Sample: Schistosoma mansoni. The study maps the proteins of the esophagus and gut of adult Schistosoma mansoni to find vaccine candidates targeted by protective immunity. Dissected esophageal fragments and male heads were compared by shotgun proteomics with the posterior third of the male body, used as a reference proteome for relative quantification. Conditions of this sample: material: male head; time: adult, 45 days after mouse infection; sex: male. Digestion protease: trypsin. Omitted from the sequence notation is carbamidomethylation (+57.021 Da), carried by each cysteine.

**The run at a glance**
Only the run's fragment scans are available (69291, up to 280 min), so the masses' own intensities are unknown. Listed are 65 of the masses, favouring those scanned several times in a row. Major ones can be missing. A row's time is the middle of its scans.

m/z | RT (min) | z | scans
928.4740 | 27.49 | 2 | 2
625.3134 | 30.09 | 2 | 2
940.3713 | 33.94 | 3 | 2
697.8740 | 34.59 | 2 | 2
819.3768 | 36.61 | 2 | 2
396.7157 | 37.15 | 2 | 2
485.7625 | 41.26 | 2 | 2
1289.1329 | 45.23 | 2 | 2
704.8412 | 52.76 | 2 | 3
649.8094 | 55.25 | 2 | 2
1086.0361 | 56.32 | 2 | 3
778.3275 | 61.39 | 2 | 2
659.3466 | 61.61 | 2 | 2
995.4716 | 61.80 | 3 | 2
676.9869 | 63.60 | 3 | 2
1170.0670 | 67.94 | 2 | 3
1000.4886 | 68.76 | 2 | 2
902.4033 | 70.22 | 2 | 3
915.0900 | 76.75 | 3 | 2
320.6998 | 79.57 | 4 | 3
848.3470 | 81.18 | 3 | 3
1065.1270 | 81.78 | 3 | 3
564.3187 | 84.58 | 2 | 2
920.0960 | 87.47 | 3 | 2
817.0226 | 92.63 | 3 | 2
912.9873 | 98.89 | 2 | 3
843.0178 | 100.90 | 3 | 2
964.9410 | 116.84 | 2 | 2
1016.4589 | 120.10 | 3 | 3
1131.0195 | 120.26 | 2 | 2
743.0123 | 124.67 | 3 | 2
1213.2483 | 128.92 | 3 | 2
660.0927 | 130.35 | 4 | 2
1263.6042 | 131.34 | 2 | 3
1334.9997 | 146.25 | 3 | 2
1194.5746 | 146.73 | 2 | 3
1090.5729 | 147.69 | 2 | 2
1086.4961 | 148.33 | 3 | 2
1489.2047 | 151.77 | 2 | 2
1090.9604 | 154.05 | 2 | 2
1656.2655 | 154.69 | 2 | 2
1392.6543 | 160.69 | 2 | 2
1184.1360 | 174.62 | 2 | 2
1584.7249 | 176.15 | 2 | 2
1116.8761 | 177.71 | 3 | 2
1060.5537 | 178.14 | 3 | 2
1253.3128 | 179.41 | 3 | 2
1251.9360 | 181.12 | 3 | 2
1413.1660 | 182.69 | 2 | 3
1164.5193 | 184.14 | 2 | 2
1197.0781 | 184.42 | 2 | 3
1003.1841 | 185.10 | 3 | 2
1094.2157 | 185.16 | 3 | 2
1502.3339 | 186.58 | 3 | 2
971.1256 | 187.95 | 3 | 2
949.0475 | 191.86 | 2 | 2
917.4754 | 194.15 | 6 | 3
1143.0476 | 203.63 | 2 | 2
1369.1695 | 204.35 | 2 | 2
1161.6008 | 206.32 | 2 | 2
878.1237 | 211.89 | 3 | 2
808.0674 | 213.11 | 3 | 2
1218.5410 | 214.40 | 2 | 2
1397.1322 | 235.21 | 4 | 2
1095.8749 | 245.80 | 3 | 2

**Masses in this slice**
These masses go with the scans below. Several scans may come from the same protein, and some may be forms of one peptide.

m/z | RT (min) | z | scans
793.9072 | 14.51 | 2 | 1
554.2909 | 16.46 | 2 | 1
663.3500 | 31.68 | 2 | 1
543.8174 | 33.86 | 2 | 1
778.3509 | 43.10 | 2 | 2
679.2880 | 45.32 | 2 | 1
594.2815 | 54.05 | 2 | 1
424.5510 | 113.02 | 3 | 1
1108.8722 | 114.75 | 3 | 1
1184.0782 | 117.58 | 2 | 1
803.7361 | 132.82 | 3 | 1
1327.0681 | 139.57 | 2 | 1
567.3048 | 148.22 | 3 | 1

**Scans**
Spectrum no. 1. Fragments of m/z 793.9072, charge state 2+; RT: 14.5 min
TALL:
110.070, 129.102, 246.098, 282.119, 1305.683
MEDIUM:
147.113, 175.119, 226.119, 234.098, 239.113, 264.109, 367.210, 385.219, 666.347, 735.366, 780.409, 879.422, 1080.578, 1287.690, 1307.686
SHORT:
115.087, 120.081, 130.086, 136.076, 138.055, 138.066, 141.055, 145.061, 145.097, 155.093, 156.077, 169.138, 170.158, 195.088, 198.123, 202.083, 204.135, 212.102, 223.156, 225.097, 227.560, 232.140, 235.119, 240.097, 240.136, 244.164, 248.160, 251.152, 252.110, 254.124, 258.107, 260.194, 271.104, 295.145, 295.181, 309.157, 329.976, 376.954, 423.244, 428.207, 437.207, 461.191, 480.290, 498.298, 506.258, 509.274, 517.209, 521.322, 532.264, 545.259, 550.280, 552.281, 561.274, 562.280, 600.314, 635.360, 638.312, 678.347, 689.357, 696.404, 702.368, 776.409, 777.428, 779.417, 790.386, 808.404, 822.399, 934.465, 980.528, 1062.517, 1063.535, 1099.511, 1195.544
Best candidate: GSHPQTTVGSHLHTK
Confidence: 0.99
Runners-up: none
Protein: Putative growth factor receptor-bound protein (G4VQT2)
Matched peaks:
immonium H: 110.070
y12: 1305.683
b3: 282.119
y1-H2O: 129.102
b3-H2O: 264.109
y3: 385.219
y12-H2O: 1287.690
int. PQ: 226.119
int. HT: 239.113
y1: 147.113
y3-H2O: 367.210
y10: 1080.578
b8: 808.404
b8-H2O: 790.386
y2: 248.160
y7: 779.417
y1-NH3: 130.086
y4: 498.298
y10-NH3: 1063.535
int. HP: 235.119
b11^2: 545.259
y5: 635.360
int. PQ-CO: 198.123
y4-H2O: 480.290
int. HL: 251.152
int. SH: 225.097
a3: 254.124
int. HL-CO: 223.156
b2: 145.061

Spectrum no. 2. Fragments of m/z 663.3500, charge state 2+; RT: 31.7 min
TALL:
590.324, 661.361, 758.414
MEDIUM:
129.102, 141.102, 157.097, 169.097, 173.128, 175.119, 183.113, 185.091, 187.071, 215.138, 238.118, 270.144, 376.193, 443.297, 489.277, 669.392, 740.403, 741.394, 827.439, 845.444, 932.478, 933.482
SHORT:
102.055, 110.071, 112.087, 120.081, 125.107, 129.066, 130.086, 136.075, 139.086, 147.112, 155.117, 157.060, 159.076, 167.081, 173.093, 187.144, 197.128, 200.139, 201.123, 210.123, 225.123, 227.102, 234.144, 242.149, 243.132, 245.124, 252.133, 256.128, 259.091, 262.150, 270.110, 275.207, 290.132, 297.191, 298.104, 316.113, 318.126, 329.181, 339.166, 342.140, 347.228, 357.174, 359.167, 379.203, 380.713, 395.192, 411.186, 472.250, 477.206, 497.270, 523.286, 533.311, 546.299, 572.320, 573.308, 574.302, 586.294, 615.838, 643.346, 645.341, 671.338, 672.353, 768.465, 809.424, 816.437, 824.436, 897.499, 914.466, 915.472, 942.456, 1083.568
Best candidate: EIGEEVPEPAKK
Confidence: 0.99
Runners-up: none
Protein: Putative chromobox protein (G4VDS7)
Matched peaks:
y11-NH3^2: 590.324
a2: 215.138
y4: 443.297
y6: 669.392
y1-H2O: 129.102
b2-H2O: 225.123
y10: 1083.568
a1: 102.055
y1: 147.112
y7: 768.465
y2: 275.207
y1-NH3: 130.086
y8: 897.499
b4-H2O: 411.186
b2: 243.132

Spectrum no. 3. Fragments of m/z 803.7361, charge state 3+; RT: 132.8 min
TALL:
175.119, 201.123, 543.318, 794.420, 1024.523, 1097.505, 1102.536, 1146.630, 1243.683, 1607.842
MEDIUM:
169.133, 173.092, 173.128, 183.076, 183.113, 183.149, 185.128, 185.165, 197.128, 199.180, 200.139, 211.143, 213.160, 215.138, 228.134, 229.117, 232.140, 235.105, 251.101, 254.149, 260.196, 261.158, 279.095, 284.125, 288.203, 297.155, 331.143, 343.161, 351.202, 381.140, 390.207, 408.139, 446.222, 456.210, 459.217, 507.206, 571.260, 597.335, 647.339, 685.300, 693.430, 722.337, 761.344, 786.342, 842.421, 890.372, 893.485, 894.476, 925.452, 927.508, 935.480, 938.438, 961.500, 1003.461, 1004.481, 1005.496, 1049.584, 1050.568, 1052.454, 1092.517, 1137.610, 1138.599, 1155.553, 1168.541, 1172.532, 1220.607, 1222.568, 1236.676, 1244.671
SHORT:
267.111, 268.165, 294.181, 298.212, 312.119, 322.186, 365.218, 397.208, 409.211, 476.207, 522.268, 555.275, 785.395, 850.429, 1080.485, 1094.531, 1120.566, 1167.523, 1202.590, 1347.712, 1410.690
Best candidate: EHPAQM[Oxidation]NLDLPPGVVFTNLSGR selected as M+1
Confidence: 0.85
Runners-up: none
Protein: Putative growth factor receptor-bound protein (G4VQT2)
Matched peaks:
y12: 1243.683
y11: 1146.630
y7: 794.420
y1: 175.119
y8: 893.485
y2: 232.140
b9: 1052.454
y10: 1049.584
y6: 647.339
b2: 267.111

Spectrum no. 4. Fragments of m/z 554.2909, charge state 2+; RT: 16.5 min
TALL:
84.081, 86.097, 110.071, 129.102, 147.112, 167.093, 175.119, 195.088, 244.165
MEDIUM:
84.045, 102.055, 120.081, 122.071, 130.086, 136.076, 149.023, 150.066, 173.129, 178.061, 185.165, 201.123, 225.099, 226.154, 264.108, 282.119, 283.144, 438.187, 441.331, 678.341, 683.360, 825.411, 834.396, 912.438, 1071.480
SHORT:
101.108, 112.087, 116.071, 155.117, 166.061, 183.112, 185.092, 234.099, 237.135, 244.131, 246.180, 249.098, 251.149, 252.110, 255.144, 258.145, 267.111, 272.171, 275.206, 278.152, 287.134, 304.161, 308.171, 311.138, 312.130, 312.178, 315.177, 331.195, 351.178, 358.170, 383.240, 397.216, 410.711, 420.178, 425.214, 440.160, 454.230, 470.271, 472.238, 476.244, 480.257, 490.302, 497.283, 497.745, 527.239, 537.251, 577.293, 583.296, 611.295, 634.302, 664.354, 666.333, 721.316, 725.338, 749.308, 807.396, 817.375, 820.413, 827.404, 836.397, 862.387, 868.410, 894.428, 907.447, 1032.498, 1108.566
Best candidate: LSSHWNHVK
Confidence: 0.99
Runners-up: none
Protein: Aspartate aminotransferase (A0A3Q0KGY5)
Matched peaks:
y1-H2O: 129.102
immonium K-NH3: 84.081
immonium H: 110.071
immonium L/I: 86.097
y1: 147.112
y1-NH3: 130.086
b2: 201.123
a7: 834.396
a2: 173.129
y5: 683.360
int. HWN: 438.187
b7: 862.387
y2: 246.180
immonium K: 101.108
b6: 725.338
y6^2: 410.711
b2-H2O: 183.112
y4: 497.283
b4: 425.214
y8^2: 497.745
a5: 583.296
int. NHV: 351.178
y5-NH3: 666.333
y6: 820.413
y7: 907.447
b5: 611.295
int. SSH: 312.130
a4: 397.216
b8-H2O^2: 472.238
y4-NH3: 480.257
y3: 383.240
y7^2: 454.230

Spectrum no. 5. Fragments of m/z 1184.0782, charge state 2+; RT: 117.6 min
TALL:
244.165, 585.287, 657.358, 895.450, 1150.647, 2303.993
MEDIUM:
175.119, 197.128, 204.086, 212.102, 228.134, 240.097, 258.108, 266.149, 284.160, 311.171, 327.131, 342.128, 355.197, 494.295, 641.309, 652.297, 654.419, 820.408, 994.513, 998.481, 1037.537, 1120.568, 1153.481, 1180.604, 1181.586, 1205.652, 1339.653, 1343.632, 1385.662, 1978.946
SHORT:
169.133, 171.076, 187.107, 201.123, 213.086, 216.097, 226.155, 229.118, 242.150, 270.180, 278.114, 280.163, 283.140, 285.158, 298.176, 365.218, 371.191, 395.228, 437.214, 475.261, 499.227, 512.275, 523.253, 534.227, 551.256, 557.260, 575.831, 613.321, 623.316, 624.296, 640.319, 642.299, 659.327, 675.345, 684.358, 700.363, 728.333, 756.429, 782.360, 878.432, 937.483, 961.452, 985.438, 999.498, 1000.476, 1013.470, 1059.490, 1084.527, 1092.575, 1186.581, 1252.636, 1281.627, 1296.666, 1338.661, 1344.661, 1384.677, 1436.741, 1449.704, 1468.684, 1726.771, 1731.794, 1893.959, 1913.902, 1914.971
Best candidate: TSSIPVSVEESAGEVPNVPDEPK
Confidence: 0.90
Runners-up: none
Protein: Putative chromobox protein (G4VDS7)
Matched peaks:
y5: 585.287
y8: 895.450
y2: 244.165
b3-H2O: 258.108
y20-H2O^2: 1037.537
int. PNVPDE: 652.297
int. PVS: 284.160
y3-H2O: 355.197
y9: 994.513
int. PDE: 342.128
y11: 1180.604
int. VPN: 311.171
int. PVS-H2O: 266.149
y19: 1978.946
int. PVSVEE: 641.309
y2-H2O: 226.155
int. PNVPD: 523.253
b2-H2O: 171.076
int. SIP: 298.176
int. PVSVE: 512.275
y6: 684.358
y8-NH3: 878.432
y14-H2O: 1449.704
int. SIP-H2O: 280.163
b4-H2O: 371.191
y13: 1338.661
int. SAG: 216.097

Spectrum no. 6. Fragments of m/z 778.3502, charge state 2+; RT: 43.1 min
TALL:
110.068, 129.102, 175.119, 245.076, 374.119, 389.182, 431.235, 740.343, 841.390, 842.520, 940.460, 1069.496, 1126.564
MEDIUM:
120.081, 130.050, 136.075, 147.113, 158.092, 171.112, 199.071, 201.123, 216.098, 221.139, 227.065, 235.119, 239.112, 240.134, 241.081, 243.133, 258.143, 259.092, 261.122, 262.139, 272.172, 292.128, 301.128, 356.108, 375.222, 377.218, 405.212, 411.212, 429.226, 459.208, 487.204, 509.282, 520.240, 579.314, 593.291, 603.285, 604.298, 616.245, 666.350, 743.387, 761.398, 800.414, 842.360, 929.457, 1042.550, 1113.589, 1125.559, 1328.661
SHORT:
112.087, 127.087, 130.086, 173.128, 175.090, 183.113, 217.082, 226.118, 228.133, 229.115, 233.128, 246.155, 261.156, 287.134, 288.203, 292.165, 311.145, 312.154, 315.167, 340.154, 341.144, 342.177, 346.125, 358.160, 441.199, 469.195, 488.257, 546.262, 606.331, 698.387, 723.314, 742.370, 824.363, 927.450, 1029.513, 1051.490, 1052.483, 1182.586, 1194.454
Best candidate: [Acetyl]-SEDIEVTHGDQQR
Confidence: 0.99
Runners-up: none
Protein: Prefoldin subunit 4 (A0A5K4F547)
Matched peaks:
y6: 740.343
b3: 374.119
y7: 841.390
y8: 940.460
y1: 175.119
y3: 431.235
y9: 1069.496
y5: 603.285
b2-H2O: 241.081
b4: 487.204
a4: 459.208
b1: 130.050
b5: 616.245
b2: 259.092
b3-H2O: 356.108
y1-NH3: 158.092
b4-H2O: 469.195
int. EDI: 358.160
y9-NH3: 1052.483
y9-H2O: 1051.490
y6-NH3: 723.314
y7-NH3: 824.363
y4: 546.262
y10: 1182.586
a3: 346.125
immonium R-NH3: 112.087

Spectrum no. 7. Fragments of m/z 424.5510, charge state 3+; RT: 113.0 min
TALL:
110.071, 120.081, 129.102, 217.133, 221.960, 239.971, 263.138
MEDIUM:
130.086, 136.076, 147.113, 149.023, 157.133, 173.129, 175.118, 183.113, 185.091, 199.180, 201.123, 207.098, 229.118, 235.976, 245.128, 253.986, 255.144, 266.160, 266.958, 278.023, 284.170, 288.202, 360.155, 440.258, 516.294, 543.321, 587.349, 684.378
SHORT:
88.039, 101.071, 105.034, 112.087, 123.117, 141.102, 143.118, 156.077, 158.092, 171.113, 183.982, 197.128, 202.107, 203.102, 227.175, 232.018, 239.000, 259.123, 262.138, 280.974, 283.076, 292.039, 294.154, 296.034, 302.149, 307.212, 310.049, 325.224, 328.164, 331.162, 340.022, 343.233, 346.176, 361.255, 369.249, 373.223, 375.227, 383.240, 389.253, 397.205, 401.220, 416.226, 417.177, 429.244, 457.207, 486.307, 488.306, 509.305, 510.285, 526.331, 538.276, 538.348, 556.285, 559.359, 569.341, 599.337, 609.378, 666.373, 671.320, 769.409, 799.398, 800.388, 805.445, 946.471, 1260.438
Best candidate: IDPFDPFGVHK
Confidence: 0.99
Runners-up: none
Protein: Dynamin-associated protein, putative (A0A3Q0KML6)
Matched peaks:
immonium F: 120.081
immonium H: 110.071
y1-H2O: 129.102
y6: 684.378
int. DPF: 360.155
y2: 284.170
a2: 201.123
y1: 147.113
y1-NH3: 130.086
y2-H2O: 266.160
b2: 229.118
y4: 440.258
int. PFG: 302.149
immonium D: 88.039
int. PFGVH: 538.276
y8: 946.471
int. GVH: 294.154
y7: 799.398
int. DPFG: 417.177
y3: 383.240
int. PFDP: 457.207

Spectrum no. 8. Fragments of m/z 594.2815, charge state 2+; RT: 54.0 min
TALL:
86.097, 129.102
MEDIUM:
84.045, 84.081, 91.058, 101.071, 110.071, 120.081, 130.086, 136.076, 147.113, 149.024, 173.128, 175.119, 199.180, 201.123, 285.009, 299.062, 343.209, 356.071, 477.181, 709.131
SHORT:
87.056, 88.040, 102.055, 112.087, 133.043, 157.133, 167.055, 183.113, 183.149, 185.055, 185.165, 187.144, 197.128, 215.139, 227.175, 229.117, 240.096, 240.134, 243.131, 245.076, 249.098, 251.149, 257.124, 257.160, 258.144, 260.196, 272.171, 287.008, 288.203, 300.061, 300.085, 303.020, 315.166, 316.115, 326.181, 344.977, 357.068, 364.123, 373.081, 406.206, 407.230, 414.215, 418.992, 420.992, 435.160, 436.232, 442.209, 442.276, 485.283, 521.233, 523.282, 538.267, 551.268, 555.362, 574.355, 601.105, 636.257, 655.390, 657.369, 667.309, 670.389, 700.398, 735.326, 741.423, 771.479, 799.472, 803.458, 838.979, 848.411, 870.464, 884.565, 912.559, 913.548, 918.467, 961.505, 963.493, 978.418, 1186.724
Best candidate: DSDEADLVPAR
Confidence: 0.99
Runners-up: none
Protein: Putative chromobox protein (G4VDS7)
Matched peaks:
immonium L/I: 86.097
y1: 175.119
immonium E-H2O: 84.045
y3: 343.209
immonium E: 102.055
y5: 555.362
y7: 741.423
y6: 670.389
a1: 88.040
b2-H2O: 185.055
y3-NH3: 326.181
y4: 442.276
immonium R-NH3: 112.087
y8: 870.464
int. DEA: 316.115
b3-H2O: 300.085

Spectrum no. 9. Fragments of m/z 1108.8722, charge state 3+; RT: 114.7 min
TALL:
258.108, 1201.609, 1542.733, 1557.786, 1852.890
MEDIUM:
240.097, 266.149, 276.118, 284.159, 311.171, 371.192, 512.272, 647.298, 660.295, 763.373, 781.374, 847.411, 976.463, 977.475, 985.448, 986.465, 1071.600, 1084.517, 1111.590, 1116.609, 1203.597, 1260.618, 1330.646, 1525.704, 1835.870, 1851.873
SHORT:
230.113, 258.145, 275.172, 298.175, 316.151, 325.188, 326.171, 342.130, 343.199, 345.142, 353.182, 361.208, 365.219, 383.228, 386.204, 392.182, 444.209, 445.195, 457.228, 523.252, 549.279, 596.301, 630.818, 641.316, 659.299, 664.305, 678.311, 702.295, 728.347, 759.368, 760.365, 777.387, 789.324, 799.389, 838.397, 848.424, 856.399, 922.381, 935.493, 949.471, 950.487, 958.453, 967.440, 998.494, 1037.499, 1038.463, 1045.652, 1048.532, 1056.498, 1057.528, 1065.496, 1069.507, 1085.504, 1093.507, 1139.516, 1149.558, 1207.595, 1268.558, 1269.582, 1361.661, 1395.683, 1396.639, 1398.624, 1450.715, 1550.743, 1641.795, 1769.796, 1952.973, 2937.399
Relative to scan 5, this peptide measures about 957.45 Da heavier. Shifted by that mass: scan 5's y2 to 1201.609 (y10 here), y5 to 1542.733 (y13 here), y6 to 1641.795 (y14 here), y8 to 1852.890 (y16 here).
Best candidate: TSSIPVSVEESAGEVPNVPDEPKESINEEQK
Confidence: 0.90
Runners-up: none
Protein: Putative chromobox protein (G4VDS7)
Matched peaks:
y16: 1852.890
y13: 1542.733
b3-H2O: 258.108
y10: 1201.609
int. PVS: 284.159
y11: 1330.646
int. PVS-H2O: 266.149
b29^2: 1525.704
int. VPN: 311.171
y5: 647.298
int. PVSVE: 512.272
b3: 276.118
b4-H2O: 371.192
y16-NH3: 1835.870
y7: 847.411
y8: 976.463
int. PVSVEE: 641.316
y2-NH3: 258.145
int. PVSV: 383.228
y3-H2O: 386.204
int. ESAG: 345.142
y8-H2O: 958.453
y2: 275.172
int. SIP: 298.175
int. PNVPD: 523.252
int. SVEE: 445.195
y19^2: 1069.507
int. SVE: 316.151
int. ESIN: 444.209
y14: 1641.795
y25-H2O^2: 1361.661
int. PDE: 342.130
int. EVP: 326.171

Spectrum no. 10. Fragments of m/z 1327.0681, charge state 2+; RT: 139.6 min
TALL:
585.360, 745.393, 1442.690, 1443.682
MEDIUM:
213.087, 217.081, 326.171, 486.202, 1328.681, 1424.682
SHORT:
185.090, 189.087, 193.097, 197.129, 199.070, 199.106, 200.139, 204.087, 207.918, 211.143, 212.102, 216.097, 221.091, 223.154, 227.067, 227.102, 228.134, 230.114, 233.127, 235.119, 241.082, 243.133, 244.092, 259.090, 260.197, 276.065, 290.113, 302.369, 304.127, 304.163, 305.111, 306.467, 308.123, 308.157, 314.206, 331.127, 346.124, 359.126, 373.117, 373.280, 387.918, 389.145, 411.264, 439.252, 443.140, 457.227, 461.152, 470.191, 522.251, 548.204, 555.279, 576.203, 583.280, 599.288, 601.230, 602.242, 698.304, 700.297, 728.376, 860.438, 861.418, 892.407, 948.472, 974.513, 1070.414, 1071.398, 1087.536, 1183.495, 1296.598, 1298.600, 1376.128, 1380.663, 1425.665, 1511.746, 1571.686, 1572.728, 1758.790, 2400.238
Best candidate: GYSEEDNTWEPEENLDCPDLIK
Confidence: 0.90
Runners-up: none
Protein: Putative chromobox protein (G4VDS7)
Matched peaks:
y5: 585.360
y6: 745.393
y12: 1442.690
int. PDL: 326.171
y12-H2O: 1424.682
int. LDCP: 486.202
y9: 1087.536
y12-NH3: 1425.665
int. SEE: 346.124
int. DCP: 373.117
b3-H2O: 290.113
int. SEED: 461.152
int. PDLI: 439.252
int. PEEN: 470.191
y3: 373.280
a2: 193.097
b3: 308.123
int. LDC: 389.145
b5-H2O: 548.204
y6-NH3: 728.376
y2: 260.197
int. DNT: 331.127
b2: 221.091

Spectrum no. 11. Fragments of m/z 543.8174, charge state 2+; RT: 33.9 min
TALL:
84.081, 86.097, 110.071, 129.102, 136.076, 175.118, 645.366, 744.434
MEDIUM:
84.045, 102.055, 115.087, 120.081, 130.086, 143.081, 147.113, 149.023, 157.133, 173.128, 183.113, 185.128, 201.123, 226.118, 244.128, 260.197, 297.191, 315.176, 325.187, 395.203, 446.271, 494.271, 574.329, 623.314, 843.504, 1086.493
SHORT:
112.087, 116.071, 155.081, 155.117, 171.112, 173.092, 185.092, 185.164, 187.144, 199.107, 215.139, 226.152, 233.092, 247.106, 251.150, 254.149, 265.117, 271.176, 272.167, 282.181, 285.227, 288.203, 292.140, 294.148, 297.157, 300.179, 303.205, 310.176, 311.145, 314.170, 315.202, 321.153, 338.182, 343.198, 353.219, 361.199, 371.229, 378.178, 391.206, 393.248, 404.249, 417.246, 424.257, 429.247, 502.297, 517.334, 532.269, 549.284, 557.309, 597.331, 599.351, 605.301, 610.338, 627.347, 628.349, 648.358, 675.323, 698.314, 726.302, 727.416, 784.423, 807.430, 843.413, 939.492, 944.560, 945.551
Best candidate: AATVVAQGTLR
Confidence: 0.99
Runners-up: none
Protein: Camp-dependent protein kinase type I-beta regulatory subunit, putative (A0A3Q0KDY6)
Matched peaks:
immonium L/I: 86.097
y7: 744.434
y6: 645.366
y1: 175.118
b3-H2O: 226.118
b3: 244.128
b4-H2O: 325.187
immonium Q-NH3: 84.045
a2: 115.087
y8: 843.504
y5: 574.329
b2: 143.081
y4: 446.271
y2: 288.203
immonium R-NH3: 112.087
b4: 343.198
y2-NH3: 271.176
a4: 315.202
b5-H2O: 424.257
int. ATVV: 371.229
y4-NH3: 429.247

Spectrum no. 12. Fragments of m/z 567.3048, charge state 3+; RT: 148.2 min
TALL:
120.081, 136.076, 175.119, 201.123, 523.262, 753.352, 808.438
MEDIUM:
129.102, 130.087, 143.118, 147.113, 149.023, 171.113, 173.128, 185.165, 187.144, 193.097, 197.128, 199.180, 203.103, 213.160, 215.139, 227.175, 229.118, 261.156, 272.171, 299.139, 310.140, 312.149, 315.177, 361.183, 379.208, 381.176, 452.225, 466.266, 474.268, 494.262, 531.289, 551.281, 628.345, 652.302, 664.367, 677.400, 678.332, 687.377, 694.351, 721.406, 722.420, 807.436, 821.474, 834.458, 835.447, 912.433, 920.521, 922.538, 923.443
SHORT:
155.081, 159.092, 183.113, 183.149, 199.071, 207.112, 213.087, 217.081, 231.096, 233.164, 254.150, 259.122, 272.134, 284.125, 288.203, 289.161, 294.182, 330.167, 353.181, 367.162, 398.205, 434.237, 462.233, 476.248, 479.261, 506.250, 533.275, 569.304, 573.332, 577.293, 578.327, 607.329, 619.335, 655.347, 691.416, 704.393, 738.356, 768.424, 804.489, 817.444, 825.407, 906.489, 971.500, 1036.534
Best candidate: LGPPDAILGITEAYNR
Confidence: 0.99
Runners-up: none
Protein: Aspartate aminotransferase (A0A3Q0KGY5)
Matched peaks:
immonium Y: 136.076
y1: 175.119
y4: 523.262
y6: 753.352
y5: 652.302
b7: 664.367
b6: 551.281
y3: 452.225
int. PPDAI: 494.262
int. PPD: 310.140
a2: 143.118
b2: 171.113
int. PPDA: 381.176
b6-H2O: 533.275
y2-NH3: 272.134
int. PDA: 284.125
y8^2: 462.233
int. GPPD: 367.162
y9: 1036.534
y2: 289.161

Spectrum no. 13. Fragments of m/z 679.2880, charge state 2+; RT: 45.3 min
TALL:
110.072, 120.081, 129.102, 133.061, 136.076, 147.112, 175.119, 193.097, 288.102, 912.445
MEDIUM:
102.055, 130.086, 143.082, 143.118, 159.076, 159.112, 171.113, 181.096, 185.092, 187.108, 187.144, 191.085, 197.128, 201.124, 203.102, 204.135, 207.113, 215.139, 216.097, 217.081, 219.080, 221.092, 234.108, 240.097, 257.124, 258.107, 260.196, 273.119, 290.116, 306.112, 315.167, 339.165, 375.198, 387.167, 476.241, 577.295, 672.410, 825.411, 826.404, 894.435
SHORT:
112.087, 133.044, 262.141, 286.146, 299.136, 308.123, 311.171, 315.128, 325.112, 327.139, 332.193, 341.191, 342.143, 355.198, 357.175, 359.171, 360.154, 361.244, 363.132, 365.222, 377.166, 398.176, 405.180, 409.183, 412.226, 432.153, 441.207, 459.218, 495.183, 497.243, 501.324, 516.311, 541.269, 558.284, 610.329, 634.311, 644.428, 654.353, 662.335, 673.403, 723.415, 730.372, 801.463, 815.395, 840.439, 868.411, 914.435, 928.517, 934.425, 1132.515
Best candidate: unknown

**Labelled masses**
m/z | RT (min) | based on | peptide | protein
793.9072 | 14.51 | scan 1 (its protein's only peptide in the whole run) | GSHPQTTVGSHLHTK | Putative growth factor receptor-bound protein (G4VQT2) (rests on one peptide)
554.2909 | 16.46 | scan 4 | LSSHWNHVK | Aspartate aminotransferase (A0A3Q0KGY5)
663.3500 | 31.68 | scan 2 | EIGEEVPEPAKK | Putative chromobox protein (G4VDS7)
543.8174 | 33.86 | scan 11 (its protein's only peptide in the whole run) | AATVVAQGTLR | Camp-dependent protein kinase type I-beta regulatory subunit, putative (A0A3Q0KDY6) (rests on one peptide)
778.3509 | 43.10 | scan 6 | [Acetyl]-SEDIEVTHGDQQR | Prefoldin subunit 4 (A0A5K4F547)
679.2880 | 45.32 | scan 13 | not assigned | -
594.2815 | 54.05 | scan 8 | DSDEADLVPAR | Putative chromobox protein (G4VDS7)
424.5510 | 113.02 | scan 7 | IDPFDPFGVHK | Dynamin-associated protein, putative (A0A3Q0KML6)
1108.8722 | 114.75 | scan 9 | TSSIPVSVEESAGEVPNVPDEPKESINEEQK | Putative chromobox protein (G4VDS7)
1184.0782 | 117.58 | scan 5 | TSSIPVSVEESAGEVPNVPDEPK | Putative chromobox protein (G4VDS7)
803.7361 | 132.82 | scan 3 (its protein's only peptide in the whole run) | EHPAQM[Oxidation]NLDLPPGVVFTNLSGR selected as M+1 | Putative growth factor receptor-bound protein (G4VQT2) (rests on one peptide)
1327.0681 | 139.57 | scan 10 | GYSEEDNTWEPEENLDCPDLIK | Putative chromobox protein (G4VDS7)
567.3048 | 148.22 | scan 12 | LGPPDAILGITEAYNR | Aspartate aminotransferase (A0A3Q0KGY5)

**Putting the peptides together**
- Scans 1 and 3: 2 peptides of Putative growth factor receptor-bound protein (G4VQT2). These scans cover residues 189-225 of its 317 residues.
- Scans 2, 5, 8, 9 and 10: 5 peptides of Putative chromobox protein (G4VDS7). These scans cover residues 41-62, 104-115, 118-148 and 188-198 of its 245 residues.
- Scans 4 and 12: 2 peptides of Aspartate aminotransferase (A0A3Q0KGY5). These scans cover residues 15-39 of its 417 residues.